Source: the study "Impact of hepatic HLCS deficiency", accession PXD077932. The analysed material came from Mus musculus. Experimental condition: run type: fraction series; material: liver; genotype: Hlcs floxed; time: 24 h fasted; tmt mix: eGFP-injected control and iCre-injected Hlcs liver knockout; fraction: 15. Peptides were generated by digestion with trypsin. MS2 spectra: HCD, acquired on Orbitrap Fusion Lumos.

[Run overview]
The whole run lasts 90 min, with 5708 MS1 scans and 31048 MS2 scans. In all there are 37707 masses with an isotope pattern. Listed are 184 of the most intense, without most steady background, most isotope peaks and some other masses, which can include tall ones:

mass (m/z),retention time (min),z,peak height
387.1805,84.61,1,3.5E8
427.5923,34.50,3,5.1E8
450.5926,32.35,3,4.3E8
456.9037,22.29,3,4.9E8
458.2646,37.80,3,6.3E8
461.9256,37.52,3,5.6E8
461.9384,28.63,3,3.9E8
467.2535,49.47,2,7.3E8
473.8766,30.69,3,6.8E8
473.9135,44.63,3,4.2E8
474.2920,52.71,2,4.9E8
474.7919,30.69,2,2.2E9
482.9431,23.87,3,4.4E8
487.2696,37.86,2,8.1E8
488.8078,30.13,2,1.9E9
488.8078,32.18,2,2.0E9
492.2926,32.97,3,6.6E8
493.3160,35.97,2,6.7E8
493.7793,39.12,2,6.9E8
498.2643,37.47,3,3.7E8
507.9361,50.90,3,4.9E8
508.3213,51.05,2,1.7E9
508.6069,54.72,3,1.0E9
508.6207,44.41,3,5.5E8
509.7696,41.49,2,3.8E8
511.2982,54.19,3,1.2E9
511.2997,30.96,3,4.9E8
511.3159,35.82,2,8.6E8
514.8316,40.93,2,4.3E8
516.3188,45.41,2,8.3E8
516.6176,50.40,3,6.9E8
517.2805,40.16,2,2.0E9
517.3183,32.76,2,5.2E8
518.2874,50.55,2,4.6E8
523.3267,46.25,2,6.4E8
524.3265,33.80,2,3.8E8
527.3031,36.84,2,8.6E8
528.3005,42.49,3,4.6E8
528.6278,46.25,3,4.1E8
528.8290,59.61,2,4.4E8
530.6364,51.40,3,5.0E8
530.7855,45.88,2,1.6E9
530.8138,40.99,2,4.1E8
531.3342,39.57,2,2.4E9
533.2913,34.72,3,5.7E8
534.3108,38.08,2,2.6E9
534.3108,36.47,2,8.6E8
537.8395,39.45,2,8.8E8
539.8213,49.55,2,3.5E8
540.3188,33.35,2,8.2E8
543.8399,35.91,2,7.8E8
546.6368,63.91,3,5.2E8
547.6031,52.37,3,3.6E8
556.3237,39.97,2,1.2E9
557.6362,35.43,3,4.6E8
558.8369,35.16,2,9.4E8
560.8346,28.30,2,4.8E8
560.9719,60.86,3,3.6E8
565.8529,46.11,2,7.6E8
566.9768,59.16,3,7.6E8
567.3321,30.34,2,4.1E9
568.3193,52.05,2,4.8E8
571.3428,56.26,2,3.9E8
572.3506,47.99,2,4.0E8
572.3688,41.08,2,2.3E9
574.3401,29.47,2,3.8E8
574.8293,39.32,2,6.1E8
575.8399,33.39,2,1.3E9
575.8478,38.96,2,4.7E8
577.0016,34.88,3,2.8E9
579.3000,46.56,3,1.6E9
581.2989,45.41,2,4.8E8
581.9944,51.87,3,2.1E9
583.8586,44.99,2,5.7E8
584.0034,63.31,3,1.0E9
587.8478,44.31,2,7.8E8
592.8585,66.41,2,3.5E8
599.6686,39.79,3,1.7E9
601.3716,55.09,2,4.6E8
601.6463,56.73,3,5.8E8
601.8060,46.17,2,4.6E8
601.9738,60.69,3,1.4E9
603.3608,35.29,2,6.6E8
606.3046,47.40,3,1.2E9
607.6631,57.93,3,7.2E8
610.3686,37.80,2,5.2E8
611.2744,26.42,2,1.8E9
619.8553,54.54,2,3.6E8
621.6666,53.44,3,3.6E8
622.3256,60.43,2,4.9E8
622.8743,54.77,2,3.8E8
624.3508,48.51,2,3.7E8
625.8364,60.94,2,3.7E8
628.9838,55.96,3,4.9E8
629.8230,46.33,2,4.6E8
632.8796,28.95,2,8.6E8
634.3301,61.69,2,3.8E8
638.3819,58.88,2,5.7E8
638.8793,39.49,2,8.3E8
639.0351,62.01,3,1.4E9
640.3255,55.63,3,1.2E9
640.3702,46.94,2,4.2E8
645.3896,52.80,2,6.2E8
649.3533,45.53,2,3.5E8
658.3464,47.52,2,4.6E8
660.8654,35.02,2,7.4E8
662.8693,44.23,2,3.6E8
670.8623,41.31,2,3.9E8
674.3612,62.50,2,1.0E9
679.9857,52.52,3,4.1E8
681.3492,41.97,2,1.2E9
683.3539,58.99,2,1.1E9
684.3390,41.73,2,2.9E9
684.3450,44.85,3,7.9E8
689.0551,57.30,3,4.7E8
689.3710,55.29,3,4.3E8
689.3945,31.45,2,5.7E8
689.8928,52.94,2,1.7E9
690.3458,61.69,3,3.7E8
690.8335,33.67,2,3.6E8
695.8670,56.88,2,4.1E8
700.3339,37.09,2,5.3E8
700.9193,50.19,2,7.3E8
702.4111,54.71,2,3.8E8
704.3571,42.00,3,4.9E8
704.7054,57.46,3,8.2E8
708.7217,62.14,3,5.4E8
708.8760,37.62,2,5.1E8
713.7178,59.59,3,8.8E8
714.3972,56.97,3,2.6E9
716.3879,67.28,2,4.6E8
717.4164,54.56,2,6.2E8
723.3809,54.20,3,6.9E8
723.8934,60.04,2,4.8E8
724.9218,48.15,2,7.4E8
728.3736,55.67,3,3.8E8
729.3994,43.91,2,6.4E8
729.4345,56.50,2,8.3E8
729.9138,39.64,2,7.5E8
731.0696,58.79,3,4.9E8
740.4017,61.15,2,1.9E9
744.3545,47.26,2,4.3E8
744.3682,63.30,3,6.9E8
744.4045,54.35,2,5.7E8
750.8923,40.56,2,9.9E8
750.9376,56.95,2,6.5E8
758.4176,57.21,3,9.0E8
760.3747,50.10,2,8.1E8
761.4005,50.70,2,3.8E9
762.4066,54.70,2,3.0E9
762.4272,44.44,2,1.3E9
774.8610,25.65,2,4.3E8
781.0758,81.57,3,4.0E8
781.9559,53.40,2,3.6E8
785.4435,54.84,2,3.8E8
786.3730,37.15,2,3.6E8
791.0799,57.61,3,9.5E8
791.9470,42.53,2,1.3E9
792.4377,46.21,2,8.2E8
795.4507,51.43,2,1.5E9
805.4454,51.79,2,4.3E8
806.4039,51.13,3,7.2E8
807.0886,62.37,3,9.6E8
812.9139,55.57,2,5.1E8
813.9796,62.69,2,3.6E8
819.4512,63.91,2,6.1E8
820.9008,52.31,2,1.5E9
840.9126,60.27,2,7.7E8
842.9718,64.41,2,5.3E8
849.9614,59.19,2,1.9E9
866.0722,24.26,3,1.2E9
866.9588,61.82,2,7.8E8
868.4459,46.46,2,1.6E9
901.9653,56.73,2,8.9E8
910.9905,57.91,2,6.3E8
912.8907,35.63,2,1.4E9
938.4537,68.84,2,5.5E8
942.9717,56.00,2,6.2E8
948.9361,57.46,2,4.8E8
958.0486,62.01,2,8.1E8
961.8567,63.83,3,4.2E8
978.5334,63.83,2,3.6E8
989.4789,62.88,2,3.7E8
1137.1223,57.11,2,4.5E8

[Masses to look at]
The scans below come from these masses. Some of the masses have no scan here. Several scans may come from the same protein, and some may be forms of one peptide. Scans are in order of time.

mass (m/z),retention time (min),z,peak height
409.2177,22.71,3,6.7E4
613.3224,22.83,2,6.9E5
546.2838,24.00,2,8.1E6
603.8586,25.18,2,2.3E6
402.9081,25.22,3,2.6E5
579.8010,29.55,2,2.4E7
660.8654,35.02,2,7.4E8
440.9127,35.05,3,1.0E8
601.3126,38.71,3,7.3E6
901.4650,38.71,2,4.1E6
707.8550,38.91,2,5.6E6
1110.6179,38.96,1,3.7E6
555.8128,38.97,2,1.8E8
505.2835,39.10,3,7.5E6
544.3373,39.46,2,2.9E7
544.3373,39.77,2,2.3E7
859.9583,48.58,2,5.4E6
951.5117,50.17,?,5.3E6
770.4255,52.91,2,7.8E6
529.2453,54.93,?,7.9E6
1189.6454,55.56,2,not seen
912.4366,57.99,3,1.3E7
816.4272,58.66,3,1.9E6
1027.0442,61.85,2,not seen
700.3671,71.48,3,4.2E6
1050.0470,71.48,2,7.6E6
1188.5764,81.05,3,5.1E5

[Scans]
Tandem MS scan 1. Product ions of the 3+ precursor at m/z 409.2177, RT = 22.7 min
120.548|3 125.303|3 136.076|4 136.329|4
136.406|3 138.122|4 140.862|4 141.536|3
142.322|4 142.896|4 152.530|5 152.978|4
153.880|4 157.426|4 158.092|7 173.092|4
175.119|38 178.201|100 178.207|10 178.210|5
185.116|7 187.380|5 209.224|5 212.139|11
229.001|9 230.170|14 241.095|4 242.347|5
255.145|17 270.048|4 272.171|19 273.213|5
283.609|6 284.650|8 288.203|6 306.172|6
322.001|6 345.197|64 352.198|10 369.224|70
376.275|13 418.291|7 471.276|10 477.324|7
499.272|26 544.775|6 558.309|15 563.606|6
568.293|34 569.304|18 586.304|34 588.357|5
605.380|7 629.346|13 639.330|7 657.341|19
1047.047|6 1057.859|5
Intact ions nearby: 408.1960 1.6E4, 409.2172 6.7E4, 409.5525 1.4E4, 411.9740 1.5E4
ID: (tmt)-DPGSAAEPPR (0.99)
From: SR-related and CTD-associated factor 4 (Scaf4, Q7TSH6)
Assignments:
  158.092 y1-17
  175.119 y1
  185.116 y3^2
  230.170 intact tag
  255.145 y2-17
  272.171 y2
  345.197 b1
  352.198 y3-17
  369.224 y3
  471.276 a3
  499.272 b3
  558.309 a4
  568.293 b4-18
  569.304 y5
  586.304 b4
  629.346 a5
  639.330 b5-18
  657.341 b5

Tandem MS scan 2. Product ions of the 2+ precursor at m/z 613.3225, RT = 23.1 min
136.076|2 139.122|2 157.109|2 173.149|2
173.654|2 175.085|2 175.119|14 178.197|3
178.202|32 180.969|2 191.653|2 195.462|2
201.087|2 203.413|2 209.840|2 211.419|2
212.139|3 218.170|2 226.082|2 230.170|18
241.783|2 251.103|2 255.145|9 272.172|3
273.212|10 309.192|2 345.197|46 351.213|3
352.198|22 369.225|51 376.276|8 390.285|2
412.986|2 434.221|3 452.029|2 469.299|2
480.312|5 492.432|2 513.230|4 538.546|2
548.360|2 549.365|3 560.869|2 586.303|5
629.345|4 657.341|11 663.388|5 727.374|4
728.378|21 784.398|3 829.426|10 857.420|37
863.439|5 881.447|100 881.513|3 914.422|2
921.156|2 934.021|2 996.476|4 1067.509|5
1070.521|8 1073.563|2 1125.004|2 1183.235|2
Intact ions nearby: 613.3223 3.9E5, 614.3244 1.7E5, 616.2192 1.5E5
The same neutral mass as scan 1, in a different charge state and at about the same time. Shared peaks include that scan's b1, b4, b5, y1, y2 and y3.
ID: (tmt)-DPGSAAEPPR (0.99)
From: SR-related and CTD-associated factor 4 (Scaf4, Q7TSH6)
Assignments:
  157.109 y1-18
  175.119 y1
  201.087 int AE
  230.170 intact tag
  255.145 y2-17
  272.172 y2
  345.197 b1
  351.213 y3-18
  352.198 y3-17
  369.225 y3
  513.230 int PGSAAE
  586.303 b4
  629.345 a5
  657.341 b5
  727.374 y7
  728.378 b6
  784.398 y8
  829.426 a7
  857.420 b7
  863.439 y9-18
  881.447 y9

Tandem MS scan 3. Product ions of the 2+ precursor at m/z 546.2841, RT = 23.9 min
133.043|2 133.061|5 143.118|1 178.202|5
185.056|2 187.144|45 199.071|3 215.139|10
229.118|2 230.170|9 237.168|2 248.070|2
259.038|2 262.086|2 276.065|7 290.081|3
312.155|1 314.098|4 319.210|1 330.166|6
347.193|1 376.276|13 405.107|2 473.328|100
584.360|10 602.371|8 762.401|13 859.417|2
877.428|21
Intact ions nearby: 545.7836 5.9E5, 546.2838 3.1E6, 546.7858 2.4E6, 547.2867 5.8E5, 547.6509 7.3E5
ID: TLDC(cam)EPK(tmt) (0.99)
From: Glutamine synthetase (Glul, P15105)
Assignments:
  133.043 Imm-C(cam)
  187.144 a2
  215.139 b2
  229.118 int LD
  230.170 intact tag
  248.070 int DC(cam)-28
  262.086 int C(cam)E-28
  276.065 int DC(cam)
  290.081 int C(cam)E
  312.155 b3-18
  330.166 b3
  376.276 y1
  405.107 int DC(cam)E
  473.328 y2
  584.360 y3-18
  602.371 y3
  762.401 y4
  859.417 y5-18
  877.428 y5

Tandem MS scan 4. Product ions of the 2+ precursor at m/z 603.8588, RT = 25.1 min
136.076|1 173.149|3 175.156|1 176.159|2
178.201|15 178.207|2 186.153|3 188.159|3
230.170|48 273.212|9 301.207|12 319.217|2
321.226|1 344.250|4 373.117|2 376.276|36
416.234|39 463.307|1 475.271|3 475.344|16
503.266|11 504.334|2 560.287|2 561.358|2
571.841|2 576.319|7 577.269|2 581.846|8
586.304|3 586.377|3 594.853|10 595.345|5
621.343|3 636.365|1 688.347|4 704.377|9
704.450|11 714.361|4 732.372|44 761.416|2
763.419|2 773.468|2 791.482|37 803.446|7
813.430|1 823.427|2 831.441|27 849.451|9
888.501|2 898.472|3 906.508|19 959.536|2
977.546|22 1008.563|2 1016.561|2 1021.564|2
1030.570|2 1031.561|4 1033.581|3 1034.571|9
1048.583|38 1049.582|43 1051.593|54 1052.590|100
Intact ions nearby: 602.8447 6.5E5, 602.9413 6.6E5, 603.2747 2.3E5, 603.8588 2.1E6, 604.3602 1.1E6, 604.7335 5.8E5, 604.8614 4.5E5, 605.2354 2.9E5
ID: (tmt)-ADSTQVK(tmt) (0.98)
From: Cation-independent mannose-6-phosphate receptor (Igf2r, Q07113)
Assignments:
  230.170 intact tag
  273.212 a1
  301.207 b1
  376.276 y1
  416.234 b2
  475.271 a3
  475.344 y2
  503.266 b3
  586.304 b4-18
  586.377 y3-17
  594.853 precursor-18^2
  595.345 precursor-17^2
  704.377 a5
  704.450 y4
  714.361 b5-18
  732.372 b5
  773.468 y5-18
  791.482 y5
  803.446 a6
  813.430 b6-18
  831.441 b6
  888.501 y6-18
  906.508 y6

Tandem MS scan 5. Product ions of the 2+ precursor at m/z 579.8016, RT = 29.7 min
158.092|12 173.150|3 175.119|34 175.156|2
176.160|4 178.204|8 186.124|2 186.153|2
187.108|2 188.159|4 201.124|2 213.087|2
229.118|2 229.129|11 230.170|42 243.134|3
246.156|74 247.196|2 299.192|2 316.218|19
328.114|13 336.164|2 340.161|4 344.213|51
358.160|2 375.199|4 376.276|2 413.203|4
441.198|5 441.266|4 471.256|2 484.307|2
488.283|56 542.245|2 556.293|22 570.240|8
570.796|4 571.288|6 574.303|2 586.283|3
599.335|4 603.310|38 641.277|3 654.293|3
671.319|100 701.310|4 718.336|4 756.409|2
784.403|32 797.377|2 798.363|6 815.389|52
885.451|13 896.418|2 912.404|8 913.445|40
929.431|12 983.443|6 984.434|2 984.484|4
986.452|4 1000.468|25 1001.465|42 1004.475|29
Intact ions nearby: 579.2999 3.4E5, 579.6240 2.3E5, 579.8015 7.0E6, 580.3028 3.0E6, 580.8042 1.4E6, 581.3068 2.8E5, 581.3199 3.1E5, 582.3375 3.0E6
ID: (tmt)-NPDDLEAR (0.99)
From: Hydroxyacid-oxoacid transhydrogenase, mitochondrial (Adhfe1, Q8R0N6)
Assignments:
  158.092 y1-17
  175.119 y1
  201.124 int DL-28
  213.087 int PD
  229.118 int DL
  229.129 y2-17
  230.170 intact tag
  243.134 int LE
  246.156 y2
  316.218 a1
  328.114 int PDD
  344.213 b1
  358.160 int DLE
  375.199 y3
  441.198 int PDDL
  441.266 b2
  471.256 y4-17
  488.283 y4
  556.293 b3
  570.240 int PDDLE
  570.796 precursor-18^2
  571.288 precursor-17^2
  586.283 y5-17
  603.310 y5
  641.277 int PDDLEA
  654.293 b4-17
  671.319 b4
  701.310 y6-17
  718.336 y6
  756.409 a5
  784.403 b5
  797.377 y7-18
  798.363 y7-17
  815.389 y7
  885.451 a6
  896.418 b6-17
  913.445 b6
  984.484 b7

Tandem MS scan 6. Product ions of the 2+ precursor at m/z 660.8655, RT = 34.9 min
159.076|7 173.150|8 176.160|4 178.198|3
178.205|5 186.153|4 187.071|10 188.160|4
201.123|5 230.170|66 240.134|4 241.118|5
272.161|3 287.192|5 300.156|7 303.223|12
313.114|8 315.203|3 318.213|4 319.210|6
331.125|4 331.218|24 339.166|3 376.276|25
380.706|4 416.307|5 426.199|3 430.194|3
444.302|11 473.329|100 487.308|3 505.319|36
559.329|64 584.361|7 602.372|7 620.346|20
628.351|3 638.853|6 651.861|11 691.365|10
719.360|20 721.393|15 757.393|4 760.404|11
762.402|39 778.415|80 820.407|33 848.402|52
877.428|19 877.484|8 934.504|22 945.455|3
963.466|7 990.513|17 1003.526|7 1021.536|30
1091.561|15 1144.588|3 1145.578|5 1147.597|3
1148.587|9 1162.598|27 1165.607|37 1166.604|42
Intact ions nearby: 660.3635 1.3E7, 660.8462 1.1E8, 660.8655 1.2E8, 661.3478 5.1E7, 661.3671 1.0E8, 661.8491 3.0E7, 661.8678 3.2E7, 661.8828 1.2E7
Against scan 3, this peptide measures about 229.16 Da heavier. Shared peaks include scan 3's y1, y2, y3, y4 and y5. Shifted by that mass: scan 3's b2 to 444.302, b3 to 559.329.
ID: (tmt)-TLDC(cam)EPK(tmt) (0.99)
From: Glutamine synthetase (Glul, P15105)
Assignments:
  230.170 intact tag
  303.223 a1
  331.218 b1
  376.276 y1
  416.307 a2
  444.302 b2
  473.329 y2
  559.329 b3
  584.361 y3-18
  602.372 y3
  651.861 precursor-18^2
  691.365 a4
  719.360 b4
  762.402 y4
  820.407 a5
  848.402 b5
  877.428 y5
  945.455 b6
  990.513 y6

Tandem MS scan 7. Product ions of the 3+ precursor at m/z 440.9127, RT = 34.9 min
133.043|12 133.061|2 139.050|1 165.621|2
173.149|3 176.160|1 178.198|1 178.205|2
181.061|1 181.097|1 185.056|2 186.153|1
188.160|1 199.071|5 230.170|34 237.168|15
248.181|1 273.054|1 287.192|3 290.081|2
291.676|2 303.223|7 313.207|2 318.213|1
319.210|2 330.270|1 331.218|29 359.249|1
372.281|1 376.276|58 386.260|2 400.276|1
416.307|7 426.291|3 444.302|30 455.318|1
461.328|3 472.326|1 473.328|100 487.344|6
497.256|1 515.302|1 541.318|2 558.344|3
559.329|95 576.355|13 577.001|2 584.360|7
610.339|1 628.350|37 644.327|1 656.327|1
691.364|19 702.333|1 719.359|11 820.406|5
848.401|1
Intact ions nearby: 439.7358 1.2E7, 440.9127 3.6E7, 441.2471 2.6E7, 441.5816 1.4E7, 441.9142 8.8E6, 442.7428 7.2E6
The same neutral mass as scan 6, in a different charge state and at about the same time. Shared peaks include scan 6's b1, b2, b3, b4, b5, y1 and y2.
ID: (tmt)-TLDC(cam)EPK(tmt) (0.99)
From: Glutamine synthetase (Glul, P15105)
Assignments:
  133.043 Imm-C(cam)
  230.170 intact tag
  237.168 y2^2
  290.081 int C(cam)E
  303.223 a1
  331.218 b1
  359.249 y1-17
  376.276 y1
  416.307 a2
  426.291 b2-18
  444.302 b2
  455.318 y2-18
  473.328 y2
  541.318 b3-18
  559.329 b3
  584.360 y3-18
  691.364 a4
  719.359 b4
  820.406 a5
  848.401 b5

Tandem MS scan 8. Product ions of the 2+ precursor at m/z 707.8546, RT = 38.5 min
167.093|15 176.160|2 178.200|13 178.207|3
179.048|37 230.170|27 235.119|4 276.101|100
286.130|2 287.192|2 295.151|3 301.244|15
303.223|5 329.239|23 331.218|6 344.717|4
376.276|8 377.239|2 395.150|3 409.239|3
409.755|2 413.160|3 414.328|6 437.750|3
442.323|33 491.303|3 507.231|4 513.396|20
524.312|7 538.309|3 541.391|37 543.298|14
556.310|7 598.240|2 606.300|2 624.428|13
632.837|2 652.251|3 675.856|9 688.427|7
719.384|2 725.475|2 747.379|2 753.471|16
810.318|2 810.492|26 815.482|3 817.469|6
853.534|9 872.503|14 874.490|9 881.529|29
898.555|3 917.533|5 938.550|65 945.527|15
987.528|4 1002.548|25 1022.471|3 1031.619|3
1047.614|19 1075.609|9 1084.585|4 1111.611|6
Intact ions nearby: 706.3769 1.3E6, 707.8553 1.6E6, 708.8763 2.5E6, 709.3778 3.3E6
ID: (tmt)-VLVM(ox)EGAGHPC(cam) (0.99)
From: Putative protein-lysine deacylase ABHD14B (Abhd14b, Q8VCR7)
Assignments:
  179.048 y1
  230.170 intact tag
  235.119 int HP
  276.101 y2
  301.244 a1
  329.239 b1
  395.150 y3-18
  413.160 y3
  414.328 a2
  442.323 b2
  513.396 a3
  541.391 b3
  598.240 y6
  624.428 b4-64
  675.856 precursor-64^2
  688.427 b4
  753.471 b5-64
  810.318 y8-64
  810.492 b6-64
  817.469 b5
  874.490 b6
  881.529 b7-64
  917.533 a7
  938.550 b8-64
  945.527 b7
  1002.548 b8
  1022.471 y10-64
  1075.609 b9-64

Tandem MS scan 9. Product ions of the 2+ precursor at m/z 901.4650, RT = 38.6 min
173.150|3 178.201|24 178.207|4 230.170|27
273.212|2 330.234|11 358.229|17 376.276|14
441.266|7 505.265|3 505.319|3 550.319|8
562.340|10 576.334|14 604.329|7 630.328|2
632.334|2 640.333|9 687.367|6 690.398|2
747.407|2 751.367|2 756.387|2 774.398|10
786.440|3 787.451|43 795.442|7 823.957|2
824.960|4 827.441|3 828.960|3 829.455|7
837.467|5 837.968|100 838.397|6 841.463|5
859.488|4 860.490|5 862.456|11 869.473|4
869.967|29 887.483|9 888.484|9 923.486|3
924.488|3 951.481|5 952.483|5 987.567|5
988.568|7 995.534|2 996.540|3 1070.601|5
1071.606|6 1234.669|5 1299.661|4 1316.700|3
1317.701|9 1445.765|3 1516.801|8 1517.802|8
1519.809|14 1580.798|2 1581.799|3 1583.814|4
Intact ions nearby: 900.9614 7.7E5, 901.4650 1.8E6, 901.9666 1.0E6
ID: (tmt)-QM(ox)YM(ox)SLPQGEK(tmt) (0.99)
From: Glutamine synthetase (Glul, P15105)
Assignments:
  230.170 intact tag
  330.234 a1
  358.229 b1
  376.276 y1
  441.266 b2-64
  505.265 b2
  505.319 y2
  562.340 y3
  604.329 b3-64
  640.333 a3
  690.398 y4
  751.367 b4-64
  787.451 y5
  838.397 b5-64
  951.481 b6-64
  952.483 b6-64+i
  987.567 y7
  1070.601 y8-64
  1071.606 y8-64+i

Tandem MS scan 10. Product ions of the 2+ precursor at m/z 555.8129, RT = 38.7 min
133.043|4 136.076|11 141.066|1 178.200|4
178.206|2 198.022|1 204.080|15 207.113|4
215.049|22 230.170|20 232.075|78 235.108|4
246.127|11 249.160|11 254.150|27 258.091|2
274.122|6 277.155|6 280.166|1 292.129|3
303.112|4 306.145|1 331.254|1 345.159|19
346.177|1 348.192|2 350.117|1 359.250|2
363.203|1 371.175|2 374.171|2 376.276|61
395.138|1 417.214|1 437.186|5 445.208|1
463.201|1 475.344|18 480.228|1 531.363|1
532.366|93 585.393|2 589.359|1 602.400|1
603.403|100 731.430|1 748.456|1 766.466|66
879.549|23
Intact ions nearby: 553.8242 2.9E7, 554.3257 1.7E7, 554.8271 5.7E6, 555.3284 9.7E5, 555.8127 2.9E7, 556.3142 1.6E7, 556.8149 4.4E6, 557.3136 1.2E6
ID: AC(cam)LYAGVK(tmt) (0.99)
From: Glutamine synthetase (Glul, P15105)
Assignments:
  133.043 Imm-C(cam)
  136.076 Imm-Y
  204.080 a2
  207.113 int YA-28
  230.170 intact tag
  232.075 b2
  235.108 int YA
  246.127 int C(cam)L-28
  249.160 int LY-28
  274.122 int C(cam)L
  277.155 int LY
  292.129 int YAG
  345.159 b3
  348.192 int LYA
  359.250 y1-17
  376.276 y1
  437.186 int C(cam)LY
  475.344 y2
  532.366 y3
  585.393 y4-18
  603.403 y4
  766.466 y5
  879.549 y6

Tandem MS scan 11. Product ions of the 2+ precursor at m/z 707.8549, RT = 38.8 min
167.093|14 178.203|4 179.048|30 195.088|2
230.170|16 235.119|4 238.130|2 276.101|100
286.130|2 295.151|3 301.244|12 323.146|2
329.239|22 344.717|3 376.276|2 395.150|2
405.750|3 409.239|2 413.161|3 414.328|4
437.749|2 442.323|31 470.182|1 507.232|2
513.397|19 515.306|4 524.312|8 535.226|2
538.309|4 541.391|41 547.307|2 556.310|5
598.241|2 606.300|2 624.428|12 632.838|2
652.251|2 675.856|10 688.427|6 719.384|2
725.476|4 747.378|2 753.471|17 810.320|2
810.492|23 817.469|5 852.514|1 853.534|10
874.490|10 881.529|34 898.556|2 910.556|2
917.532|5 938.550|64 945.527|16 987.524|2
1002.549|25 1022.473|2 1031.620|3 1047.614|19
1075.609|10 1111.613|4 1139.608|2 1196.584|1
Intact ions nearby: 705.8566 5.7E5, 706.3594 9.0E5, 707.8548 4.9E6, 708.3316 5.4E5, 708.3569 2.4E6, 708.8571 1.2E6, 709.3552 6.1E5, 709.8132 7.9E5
The same precursor as scan 8 and at about the same time. The peaks in common include that scan's b5, b6, b7, b8, y1, y2, y3 and y6.
ID: (tmt)-VLVM(ox)EGAGHPC(cam) (0.99)
From: Putative protein-lysine deacylase ABHD14B (Abhd14b, Q8VCR7)
Assignments:
  167.093 int GH-28
  179.048 y1
  195.088 int GH
  230.170 intact tag
  235.119 int HP
  276.101 y2
  301.244 a1
  323.146 int GAGH
  329.239 b1
  395.150 y3-18
  413.161 y3
  414.328 a2
  442.323 b2
  470.182 y4
  513.397 a3
  541.391 b3
  598.241 y6
  624.428 b4-64
  675.856 precursor-64^2
  688.427 b4
  753.471 b5-64
  810.320 y8-64
  810.492 b6-64
  817.469 b5
  874.490 b6
  881.529 b7-64
  917.532 a7
  938.550 b8-64
  945.527 b7
  1002.549 b8
  1022.473 y10-64
  1075.609 b9-64
  1111.613 a9
  1139.608 b9

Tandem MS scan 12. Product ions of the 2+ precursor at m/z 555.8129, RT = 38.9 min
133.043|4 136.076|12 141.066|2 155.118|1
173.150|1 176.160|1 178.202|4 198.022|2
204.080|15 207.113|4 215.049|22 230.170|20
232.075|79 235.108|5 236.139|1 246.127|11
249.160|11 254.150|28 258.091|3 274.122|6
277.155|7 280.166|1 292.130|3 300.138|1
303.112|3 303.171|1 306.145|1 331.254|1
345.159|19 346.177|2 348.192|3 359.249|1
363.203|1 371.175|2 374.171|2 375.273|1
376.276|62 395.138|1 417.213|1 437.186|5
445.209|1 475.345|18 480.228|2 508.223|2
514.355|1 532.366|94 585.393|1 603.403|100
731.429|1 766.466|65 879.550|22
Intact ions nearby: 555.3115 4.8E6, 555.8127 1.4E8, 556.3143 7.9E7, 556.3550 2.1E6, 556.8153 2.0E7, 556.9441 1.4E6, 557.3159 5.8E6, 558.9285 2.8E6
The same precursor as scan 10 and at about the same time. Recurring here: scan 10's b2, b3, y1, y2, y3, y4, y5 and y6.
ID: AC(cam)LYAGVK(tmt) (0.99)
From: Glutamine synthetase (Glul, P15105)
Assignments:
  133.043 Imm-C(cam)
  136.076 Imm-Y
  204.080 a2
  207.113 int YA-28
  230.170 intact tag
  232.075 b2
  235.108 int YA
  246.127 int C(cam)L-28
  249.160 int LY-28
  274.122 int C(cam)L
  277.155 int LY
  292.130 int YAG
  345.159 b3
  348.192 int LYA
  359.249 y1-17
  376.276 y1
  437.186 int C(cam)LY
  475.345 y2
  480.228 a4
  508.223 b4
  514.355 y3-18
  532.366 y3
  585.393 y4-18
  603.403 y4
  766.466 y5
  879.550 y6

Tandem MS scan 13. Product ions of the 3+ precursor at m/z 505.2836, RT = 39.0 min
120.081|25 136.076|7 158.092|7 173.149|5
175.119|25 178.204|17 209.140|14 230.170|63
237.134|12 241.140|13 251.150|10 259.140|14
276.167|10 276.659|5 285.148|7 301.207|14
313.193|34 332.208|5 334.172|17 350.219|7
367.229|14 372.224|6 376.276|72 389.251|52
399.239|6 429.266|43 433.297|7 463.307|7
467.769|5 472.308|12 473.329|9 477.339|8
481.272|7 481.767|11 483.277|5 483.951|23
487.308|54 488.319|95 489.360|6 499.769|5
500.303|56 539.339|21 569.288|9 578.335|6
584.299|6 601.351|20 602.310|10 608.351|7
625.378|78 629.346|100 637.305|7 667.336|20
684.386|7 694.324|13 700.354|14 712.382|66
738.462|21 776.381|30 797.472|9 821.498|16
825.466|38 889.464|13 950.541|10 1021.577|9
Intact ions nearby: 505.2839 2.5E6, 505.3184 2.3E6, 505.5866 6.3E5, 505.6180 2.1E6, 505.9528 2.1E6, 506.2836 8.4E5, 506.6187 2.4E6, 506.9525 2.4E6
ID: (tmt)-AQAEM(ox)LHVLTR (0.99)
From: Sphingomyelin phosphodiesterase 2 (Smpd2, O70572)
Assignments:
  158.092 y1-17
  175.119 y1
  209.140 int HV-28
  230.170 intact tag
  237.134 int HV
  251.150 int LH
  259.140 y2-17
  276.167 y2
  301.207 b1
  313.193 y5^2
  350.219 int LHV
  372.224 y3-17
  389.251 y3
  429.266 b2
  472.308 a3
  483.277 b3-17
  483.951 precursor-64^3
  488.319 y4
  500.303 b3
  601.351 a4
  608.351 y5-17
  625.378 y5
  629.346 b4
  712.382 b5-64
  738.462 y6
  776.381 b5
  821.498 y7-64
  825.466 b6-64
  889.464 b6
  950.541 y8-64
  1021.577 y9-64

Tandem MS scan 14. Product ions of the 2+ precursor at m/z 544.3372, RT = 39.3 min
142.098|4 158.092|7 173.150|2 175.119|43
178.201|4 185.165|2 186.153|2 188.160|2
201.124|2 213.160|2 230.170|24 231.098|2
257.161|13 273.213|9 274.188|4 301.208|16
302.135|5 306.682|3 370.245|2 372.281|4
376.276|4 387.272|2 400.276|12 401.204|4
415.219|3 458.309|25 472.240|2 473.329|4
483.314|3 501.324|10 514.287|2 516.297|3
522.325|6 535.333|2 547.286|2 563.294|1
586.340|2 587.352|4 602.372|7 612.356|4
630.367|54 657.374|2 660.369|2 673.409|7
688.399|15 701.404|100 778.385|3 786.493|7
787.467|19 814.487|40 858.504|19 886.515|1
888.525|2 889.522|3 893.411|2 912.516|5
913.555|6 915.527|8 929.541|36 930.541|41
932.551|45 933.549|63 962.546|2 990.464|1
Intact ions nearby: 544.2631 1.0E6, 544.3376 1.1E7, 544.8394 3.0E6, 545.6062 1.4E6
ID: (tmt)-AVTEAIVR (0.99)
From: Glutamine synthetase (Glul, P15105)
Assignments:
  158.092 y1-17
  175.119 y1
  185.165 int IV-28
  201.124 int VT
  213.160 int IV
  230.170 intact tag
  231.098 int TE
  257.161 y2-17
  273.213 a1
  274.188 y2
  301.208 b1
  302.135 int TEA
  370.245 y3-17
  372.281 a2
  387.272 y3
  400.276 b2
  401.204 int VTEA
  415.219 int TEAI
  458.309 y4
  473.329 a3
  483.314 b3-18
  501.324 b3
  535.333 precursor-18^2
  587.352 y5
  602.372 a4
  612.356 b4-18
  630.367 b4
  673.409 a5
  688.399 y6
  701.404 b5
  786.493 a6
  787.467 y7
  814.487 b6
  913.555 b7

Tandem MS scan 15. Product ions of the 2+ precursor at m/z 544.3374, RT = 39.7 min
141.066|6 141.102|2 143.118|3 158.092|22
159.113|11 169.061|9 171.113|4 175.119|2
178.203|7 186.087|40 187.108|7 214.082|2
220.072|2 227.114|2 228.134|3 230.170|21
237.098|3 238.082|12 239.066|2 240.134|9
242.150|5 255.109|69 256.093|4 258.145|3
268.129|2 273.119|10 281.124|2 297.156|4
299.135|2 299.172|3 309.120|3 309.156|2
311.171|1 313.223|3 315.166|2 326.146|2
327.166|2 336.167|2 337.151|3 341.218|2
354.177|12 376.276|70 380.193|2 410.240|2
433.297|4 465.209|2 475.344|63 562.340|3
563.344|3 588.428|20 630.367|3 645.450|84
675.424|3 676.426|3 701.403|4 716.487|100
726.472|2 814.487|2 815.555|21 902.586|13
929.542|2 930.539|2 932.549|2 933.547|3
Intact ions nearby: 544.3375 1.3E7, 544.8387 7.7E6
ID: NASVAGLVK(tmt) (0.99)
From: FAS-associated death domain protein (Fadd, Q61160)
Assignments:
  143.118 int VA-28
  158.092 a2
  159.113 int SV-28
  169.061 b2-17
  171.113 int VA
  186.087 b2
  187.108 int SV
  228.134 int VAG
  230.170 intact tag
  240.134 int ASV-18
  242.150 int AGL
  255.109 b3-18
  256.093 b3-17
  258.145 int ASV
  273.119 b3
  315.166 int SVAG
  341.218 int VAGL
  354.177 b4-18
  376.276 y1
  475.344 y2
  588.428 y3
  645.450 y4
  716.487 y5
  815.555 y6
  902.586 y7

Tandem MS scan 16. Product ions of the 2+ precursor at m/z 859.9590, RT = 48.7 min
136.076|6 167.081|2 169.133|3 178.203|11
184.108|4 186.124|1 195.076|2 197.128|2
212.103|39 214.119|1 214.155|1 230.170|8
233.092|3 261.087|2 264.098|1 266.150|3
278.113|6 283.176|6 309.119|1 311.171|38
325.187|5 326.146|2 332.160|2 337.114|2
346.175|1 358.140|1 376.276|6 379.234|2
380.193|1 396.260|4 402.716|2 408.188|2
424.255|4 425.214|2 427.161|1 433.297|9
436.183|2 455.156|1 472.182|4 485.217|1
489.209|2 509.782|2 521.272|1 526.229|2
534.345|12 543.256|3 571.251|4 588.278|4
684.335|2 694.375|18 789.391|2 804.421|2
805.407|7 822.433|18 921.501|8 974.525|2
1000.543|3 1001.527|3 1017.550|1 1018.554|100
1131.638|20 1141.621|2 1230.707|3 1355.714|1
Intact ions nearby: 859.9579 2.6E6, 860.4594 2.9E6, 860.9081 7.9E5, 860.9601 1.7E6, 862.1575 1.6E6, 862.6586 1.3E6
ID: YNPNVLPVQC(cam)TGK(tmt) (0.99)
From: Sodium/potassium-transporting ATPase subunit beta-1 (Atp1b1, P14094)
Assignments:
  136.076 Imm-Y
  169.133 int PV-28
  184.108 int NP-28
  186.124 int NV-28
  197.128 int PV
  212.103 int NP
  214.119 int NV
  230.170 intact tag
  261.087 b2-17
  278.113 b2
  311.171 int PNV
  325.187 int PVQ
  326.146 int NPN
  358.140 b3-17
  376.276 y1
  424.255 int PNVL
  425.214 int NPNV
  433.297 y2
  472.182 b4-17
  485.217 int PVQC(cam)
  489.209 b4
  509.782 y7^2
  534.345 y3
  571.251 b5-17
  588.278 b5
  684.335 b6-17
  694.375 y4
  804.421 y5-18
  805.407 y5-17
  822.433 y5
  921.501 y6
  1000.543 y7-18
  1001.527 y7-17
  1018.554 y7
  1131.638 y8
  1230.707 y9

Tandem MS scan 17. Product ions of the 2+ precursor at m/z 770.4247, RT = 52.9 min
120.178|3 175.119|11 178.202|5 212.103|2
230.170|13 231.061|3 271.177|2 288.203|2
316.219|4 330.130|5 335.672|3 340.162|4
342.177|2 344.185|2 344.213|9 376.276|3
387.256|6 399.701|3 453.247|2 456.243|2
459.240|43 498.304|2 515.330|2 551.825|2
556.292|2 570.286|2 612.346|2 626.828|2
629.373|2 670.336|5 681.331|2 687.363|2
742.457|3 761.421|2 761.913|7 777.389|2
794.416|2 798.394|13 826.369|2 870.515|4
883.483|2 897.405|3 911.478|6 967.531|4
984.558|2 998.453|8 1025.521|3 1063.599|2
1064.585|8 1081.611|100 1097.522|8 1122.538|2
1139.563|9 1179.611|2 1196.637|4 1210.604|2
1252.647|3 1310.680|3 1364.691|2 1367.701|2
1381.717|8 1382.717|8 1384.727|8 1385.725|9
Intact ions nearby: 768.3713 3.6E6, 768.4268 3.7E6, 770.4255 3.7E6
ID: (tmt)-NDPNQLNNLIR (0.99)
From: Cytidine monophosphate-N-acetylneuraminic acid hydroxylase (Cmah, Q61419)
Assignments:
  175.119 y1
  212.103 int PN
  230.170 intact tag
  271.177 y2-17
  288.203 y2
  316.219 a1
  340.162 int PNQ
  342.177 int LNN
  344.213 b1
  453.247 int PNQL
  459.240 b2
  498.304 y4-17
  515.330 y4
  556.292 b3
  612.346 y5-17
  629.373 y5
  670.336 b4
  681.331 int PNQLNN
  742.457 y6
  761.421 precursor-18^2
  761.913 precursor-17^2
  798.394 b5
  870.515 y7
  883.483 a6
  911.478 b6
  967.531 y8-17
  984.558 y8
  1025.521 b7
  1064.585 y9-17
  1081.611 y9
  1122.538 b8-17
  1139.563 b8
  1179.611 y10-17
  1196.637 y10
  1252.647 b9

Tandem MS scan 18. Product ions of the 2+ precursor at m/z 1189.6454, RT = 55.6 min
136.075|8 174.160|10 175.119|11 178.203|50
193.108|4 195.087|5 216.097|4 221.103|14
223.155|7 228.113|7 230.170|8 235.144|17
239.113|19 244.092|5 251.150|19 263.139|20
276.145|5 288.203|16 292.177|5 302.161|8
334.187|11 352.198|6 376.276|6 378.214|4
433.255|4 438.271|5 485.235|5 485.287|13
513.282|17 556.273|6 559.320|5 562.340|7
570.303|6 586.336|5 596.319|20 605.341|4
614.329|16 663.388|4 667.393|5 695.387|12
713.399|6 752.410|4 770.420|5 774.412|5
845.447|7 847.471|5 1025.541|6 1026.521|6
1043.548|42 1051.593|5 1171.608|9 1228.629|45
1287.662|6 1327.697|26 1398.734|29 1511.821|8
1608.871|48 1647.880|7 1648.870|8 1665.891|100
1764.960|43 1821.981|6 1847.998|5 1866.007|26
ID: YVIHTVGPIAVGQPTASQAAELR (0.99)
From: ADP-ribose glycohydrolase MACROD1 (Macrod1, Q922B1)
Assignments:
  136.075 Imm-Y
  175.119 y1
  216.097 int SQ
  221.103 int HT-18
  223.155 int IH-28
  235.144 a2
  239.113 int HT
  251.150 int IH
  263.139 b2
  288.203 y2
  334.187 int IHT-18
  352.198 int IHT
  438.271 int PIAVG
  485.235 int PTASQ
  485.287 a4
  513.282 b4
  556.273 int PTASQA
  559.320 y5
  586.336 a5
  596.319 b5-18
  614.329 b5
  695.387 b6-18
  713.399 b6
  752.410 b7-18
  770.420 b7
  774.412 y7
  845.447 y8
  1025.541 y10-18
  1026.521 y10-17
  1043.548 y10
  1051.593 b10
  1171.608 y11
  1228.629 y12
  1327.697 y13
  1398.734 y14
  1511.821 y15
  1608.871 y16
  1647.880 y17-18
  1648.870 y17-17
  1665.891 y17
  1764.960 y18
  1847.998 y19-18
  1866.007 y19

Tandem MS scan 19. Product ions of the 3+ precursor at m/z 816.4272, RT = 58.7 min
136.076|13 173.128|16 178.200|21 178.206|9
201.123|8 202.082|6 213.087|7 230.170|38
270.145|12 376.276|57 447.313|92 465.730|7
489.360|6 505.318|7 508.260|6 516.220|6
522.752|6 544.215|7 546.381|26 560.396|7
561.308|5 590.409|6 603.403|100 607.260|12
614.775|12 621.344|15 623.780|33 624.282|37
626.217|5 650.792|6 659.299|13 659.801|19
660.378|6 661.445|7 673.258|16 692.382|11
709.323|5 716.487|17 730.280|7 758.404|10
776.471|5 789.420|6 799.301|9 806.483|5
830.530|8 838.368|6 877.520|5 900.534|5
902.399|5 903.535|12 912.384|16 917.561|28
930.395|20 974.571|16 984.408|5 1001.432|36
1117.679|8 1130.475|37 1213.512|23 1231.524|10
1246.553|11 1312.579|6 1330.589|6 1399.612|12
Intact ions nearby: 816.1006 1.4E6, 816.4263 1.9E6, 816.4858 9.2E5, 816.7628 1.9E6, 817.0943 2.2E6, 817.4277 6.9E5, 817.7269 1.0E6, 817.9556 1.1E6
ID: YENHEGSLAETVSISNLGVAK(tmt) (0.99)
From: Cation-independent mannose-6-phosphate receptor (Igf2r, Q07113)
Assignments:
  136.076 Imm-Y
  173.128 int SL-28
  201.123 int SL
  202.082 int SN
  230.170 intact tag
  376.276 y1
  447.313 y2
  516.220 a4
  544.215 b4
  546.381 y3
  603.403 y4
  607.260 b11-18^2
  673.258 b5
  716.487 y5
  730.280 b6
  799.301 b7-18
  830.530 y6
  900.534 y7-17
  902.399 a8
  912.384 b8-18
  917.561 y7
  930.395 b8
  984.408 b9-17
  1001.432 b9
  1117.679 y9
  1130.475 b10
  1213.512 b11-18
  1231.524 b11
  1312.579 b12-18
  1330.589 b12
  1399.612 b13-18

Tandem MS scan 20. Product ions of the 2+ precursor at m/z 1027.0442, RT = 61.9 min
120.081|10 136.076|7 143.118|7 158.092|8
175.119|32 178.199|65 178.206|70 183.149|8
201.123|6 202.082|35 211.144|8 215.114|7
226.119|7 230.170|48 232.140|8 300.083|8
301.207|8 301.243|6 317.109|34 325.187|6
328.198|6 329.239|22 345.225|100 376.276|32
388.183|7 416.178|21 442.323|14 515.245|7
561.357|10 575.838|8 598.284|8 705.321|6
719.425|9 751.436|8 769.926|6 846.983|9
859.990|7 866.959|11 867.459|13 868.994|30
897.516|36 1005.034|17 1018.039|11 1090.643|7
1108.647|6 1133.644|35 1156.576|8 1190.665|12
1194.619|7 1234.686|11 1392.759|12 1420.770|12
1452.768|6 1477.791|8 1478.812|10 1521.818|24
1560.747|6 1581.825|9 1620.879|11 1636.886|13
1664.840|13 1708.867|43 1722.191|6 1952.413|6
ID: NSDVVTWTPRPGAVLDLGR (0.99)
From: Cytidine monophosphate-N-acetylneuraminic acid hydroxylase (Cmah, Q61419)
Assignments:
  158.092 y1-17
  175.119 y1
  201.123 int VT
  202.082 b2
  215.114 y2-17
  226.119 int PGA
  232.140 y2
  300.083 b3-17
  317.109 b3
  325.187 int PGAV
  328.198 y3-17
  345.225 y3
  388.183 a4
  416.178 b4
  515.245 b5
  575.838 y11^2
  598.284 b6-18
  769.926 y14^2
  859.990 y16-18^2
  868.994 y16^2
  897.516 y9
  1018.039 precursor-18^2
  1133.644 y11-17
  1156.576 b10
  1234.686 y12-17
  1420.770 y13-17
  1521.818 y14-17
  1620.879 y15-17
  1708.867 b16

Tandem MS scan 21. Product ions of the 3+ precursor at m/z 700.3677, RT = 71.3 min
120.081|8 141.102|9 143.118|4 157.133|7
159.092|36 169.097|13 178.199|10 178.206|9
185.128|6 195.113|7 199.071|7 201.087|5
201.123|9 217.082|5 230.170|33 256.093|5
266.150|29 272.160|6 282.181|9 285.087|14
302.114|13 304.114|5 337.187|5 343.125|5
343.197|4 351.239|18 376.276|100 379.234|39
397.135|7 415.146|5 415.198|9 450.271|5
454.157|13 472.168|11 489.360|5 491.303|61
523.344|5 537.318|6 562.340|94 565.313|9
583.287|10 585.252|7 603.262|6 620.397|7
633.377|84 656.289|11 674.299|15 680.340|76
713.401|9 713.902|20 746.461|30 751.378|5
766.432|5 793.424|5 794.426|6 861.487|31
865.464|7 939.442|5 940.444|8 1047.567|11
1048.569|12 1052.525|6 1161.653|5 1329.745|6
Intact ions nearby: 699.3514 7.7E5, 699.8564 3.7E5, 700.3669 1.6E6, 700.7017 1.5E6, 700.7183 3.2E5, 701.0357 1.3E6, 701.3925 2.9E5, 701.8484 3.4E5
ID: ESDTGLAPPALWDLAADK(tmt) (0.99)
From: 26S proteasome regulatory subunit 7 (Psmc2, P46471)
Assignments:
  141.102 int AP-28
  157.133 int LA-28
  159.092 Imm-W
  169.097 int AP
  185.128 int LA
  195.113 int PP
  199.071 b2-18
  217.082 b2
  230.170 intact tag
  266.150 int APP
  272.160 int TGL
  282.181 int LAP
  302.114 int WD
  304.114 a3
  337.187 int APPA
  343.197 int TGLA
  376.276 y1
  379.234 int LAPP
  415.146 b4-18
  415.198 int LWD
  472.168 b5-18
  491.303 y2
  562.340 y3
  565.313 int PPALW
  583.287 int PALWD
  585.252 b6-18
  603.262 b6
  633.377 y4
  656.289 b7-18
  674.299 b7
  680.340 int PPALWD
  713.401 y11^2
  746.461 y5
  861.487 y6
  939.442 b10
  1047.567 y7
  1048.569 y7+i
  1052.525 b11

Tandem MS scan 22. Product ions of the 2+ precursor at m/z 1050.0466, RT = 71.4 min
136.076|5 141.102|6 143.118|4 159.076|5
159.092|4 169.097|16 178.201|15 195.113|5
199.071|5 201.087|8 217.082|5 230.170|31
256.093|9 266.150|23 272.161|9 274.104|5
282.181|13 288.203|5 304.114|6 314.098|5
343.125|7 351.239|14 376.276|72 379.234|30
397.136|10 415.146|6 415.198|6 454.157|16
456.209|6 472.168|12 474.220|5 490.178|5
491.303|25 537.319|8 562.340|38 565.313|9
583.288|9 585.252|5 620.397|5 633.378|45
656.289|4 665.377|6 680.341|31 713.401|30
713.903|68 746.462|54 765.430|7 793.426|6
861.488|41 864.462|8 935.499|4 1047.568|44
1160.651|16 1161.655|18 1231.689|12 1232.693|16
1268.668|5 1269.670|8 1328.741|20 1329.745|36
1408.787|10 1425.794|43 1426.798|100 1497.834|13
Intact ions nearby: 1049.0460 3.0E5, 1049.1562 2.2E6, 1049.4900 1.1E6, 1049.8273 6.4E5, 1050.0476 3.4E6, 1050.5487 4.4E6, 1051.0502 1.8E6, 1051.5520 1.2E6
The same neutral mass as scan 21, in a different charge state and at about the same time. The peaks in common include that scan's y1, y2, y3, y4, y5, y6, y7 and y11^2.
ID: ESDTGLAPPALWDLAADK(tmt) (0.99)
From: 26S proteasome regulatory subunit 7 (Psmc2, P46471)
Assignments:
  141.102 int AP-28
  159.076 int TG
  159.092 Imm-W
  169.097 int AP
  195.113 int PP
  199.071 b2-18
  217.082 b2
  230.170 intact tag
  256.093 int DTG-18
  266.150 int APP
  272.161 int TGL
  274.104 int DTG
  282.181 int LAP
  304.114 a3
  314.098 b3-18
  376.276 y1
  379.234 int LAPP
  415.146 b4-18
  415.198 int LWD
  472.168 b5-18
  490.178 b5
  491.303 y2
  562.340 y3
  565.313 int PPALW
  583.288 int PALWD
  585.252 b6-18
  633.378 y4
  656.289 b7-18
  680.341 int PPALWD
  713.401 y11^2
  746.462 y5
  861.488 y6
  1047.568 y7
  1160.651 y8
  1161.655 y8+i
  1231.689 y9
  1232.693 y9+i
  1328.741 y10
  1425.794 y11

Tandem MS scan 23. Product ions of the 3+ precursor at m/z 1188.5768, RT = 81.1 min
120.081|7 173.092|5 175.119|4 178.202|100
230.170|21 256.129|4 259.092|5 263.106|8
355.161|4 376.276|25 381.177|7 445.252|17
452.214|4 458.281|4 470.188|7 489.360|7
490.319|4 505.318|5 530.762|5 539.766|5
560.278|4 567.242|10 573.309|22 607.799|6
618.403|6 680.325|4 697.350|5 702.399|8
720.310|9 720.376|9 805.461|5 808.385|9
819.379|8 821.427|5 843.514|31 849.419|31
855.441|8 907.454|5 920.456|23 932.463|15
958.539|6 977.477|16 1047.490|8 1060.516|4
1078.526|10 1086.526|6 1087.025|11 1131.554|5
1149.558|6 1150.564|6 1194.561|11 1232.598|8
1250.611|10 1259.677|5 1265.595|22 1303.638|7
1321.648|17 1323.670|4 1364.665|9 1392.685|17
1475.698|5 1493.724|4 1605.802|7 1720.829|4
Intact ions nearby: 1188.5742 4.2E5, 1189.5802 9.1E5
ID: (tmt)-LDDFEAGTATAAPPGEADLQVAFDIVC(cam)DNVGR (0.99)
From: FAS-associated death domain protein (Fadd, Q61160)
Assignments:
  120.081 Imm-F
  173.092 int TA
  175.119 y1
  230.170 intact tag
  355.161 int PGEA
  381.177 int PPGE
  445.252 y4
  452.214 int PPGEA
  458.281 b2
  470.188 int PGEAD
  560.278 y5
  567.242 int PPGEAD
  573.309 b3
  720.310 y6
  720.376 b4
  819.379 y7
  821.427 a5
  849.419 b5
  920.456 b6
  932.463 y8
  977.477 b7
  1047.490 y9
  1060.516 b8-18
  1078.526 b8
  1086.526 y20^2
  1087.025 y20^2+i
  1131.554 b9-18
  1149.558 b9
  1150.564 b9+i
  1194.561 y10
  1232.598 b10-18
  1250.611 b10
  1265.595 y11
  1303.638 b11-18
  1321.648 b11
  1364.665 y12
  1392.685 b12
  1475.698 y13-17
  1605.802 y14
  1720.829 y15

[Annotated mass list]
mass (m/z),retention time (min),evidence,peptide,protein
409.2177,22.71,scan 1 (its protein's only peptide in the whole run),(tmt)-DPGSAAEPPR,Scaf4 (rests on one peptide)
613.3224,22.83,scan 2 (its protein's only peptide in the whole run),(tmt)-DPGSAAEPPR,Scaf4 (rests on one peptide)
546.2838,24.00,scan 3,TLDC(cam)EPK(tmt),Glul
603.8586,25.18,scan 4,(tmt)-ADSTQVK(tmt),Igf2r
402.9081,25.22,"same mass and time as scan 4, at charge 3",(tmt)-ADSTQVK(tmt),Igf2r
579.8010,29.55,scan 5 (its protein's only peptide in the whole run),(tmt)-NPDDLEAR,Adhfe1 (rests on one peptide)
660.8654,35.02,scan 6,(tmt)-TLDC(cam)EPK(tmt),Glul
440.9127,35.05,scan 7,(tmt)-TLDC(cam)EPK(tmt),Glul
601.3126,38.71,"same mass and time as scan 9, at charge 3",(tmt)-QM(ox)YM(ox)SLPQGEK(tmt),Glul
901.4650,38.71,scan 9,(tmt)-QM(ox)YM(ox)SLPQGEK(tmt),Glul
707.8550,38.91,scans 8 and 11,(tmt)-VLVM(ox)EGAGHPC(cam),Abhd14b
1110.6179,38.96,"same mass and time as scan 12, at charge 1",AC(cam)LYAGVK(tmt),Glul
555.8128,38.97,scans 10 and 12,AC(cam)LYAGVK(tmt),Glul
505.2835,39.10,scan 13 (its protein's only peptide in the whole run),(tmt)-AQAEM(ox)LHVLTR,Smpd2 (rests on one peptide)
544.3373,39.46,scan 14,(tmt)-AVTEAIVR,Glul
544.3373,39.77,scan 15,NASVAGLVK(tmt),Fadd
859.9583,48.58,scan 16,YNPNVLPVQC(cam)TGK(tmt),Atp1b1
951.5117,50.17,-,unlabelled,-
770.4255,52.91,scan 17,(tmt)-NDPNQLNNLIR,Cmah
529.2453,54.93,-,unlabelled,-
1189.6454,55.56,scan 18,YVIHTVGPIAVGQPTASQAAELR,Macrod1
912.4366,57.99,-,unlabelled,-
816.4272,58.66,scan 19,YENHEGSLAETVSISNLGVAK(tmt),Igf2r
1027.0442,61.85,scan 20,NSDVVTWTPRPGAVLDLGR,Cmah
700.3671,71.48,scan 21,ESDTGLAPPALWDLAADK(tmt),Psmc2
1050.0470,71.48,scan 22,ESDTGLAPPALWDLAADK(tmt),Psmc2
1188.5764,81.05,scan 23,(tmt)-LDDFEAGTATAAPPGEADLQVAFDIVC(cam)DNVGR,Fadd

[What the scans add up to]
- Scans 3, 6, 7, 9, 10, 12 and 14: 4 peptides of Glutamine synthetase (Glul, P15105). These scans cover residues 15-25, 46-52, 182-189 and 350-357 of its 373 residues.
- Scans 4 and 19: 2 peptides of Cation-independent mannose-6-phosphate receptor (Igf2r, Q07113). These scans cover residues 382-388 and 827-847 of its 2483 residues.
- Scans 15 and 23: 2 peptides of FAS-associated death domain protein (Fadd, Q61160). These scans cover residues 79-110 and 155-163 of its 205 residues.
- Scans 17 and 20: 2 peptides of Cytidine monophosphate-N-acetylneuraminic acid hydroxylase (Cmah, Q61419). These scans cover residues 379-389 and 391-409 of its 577 residues.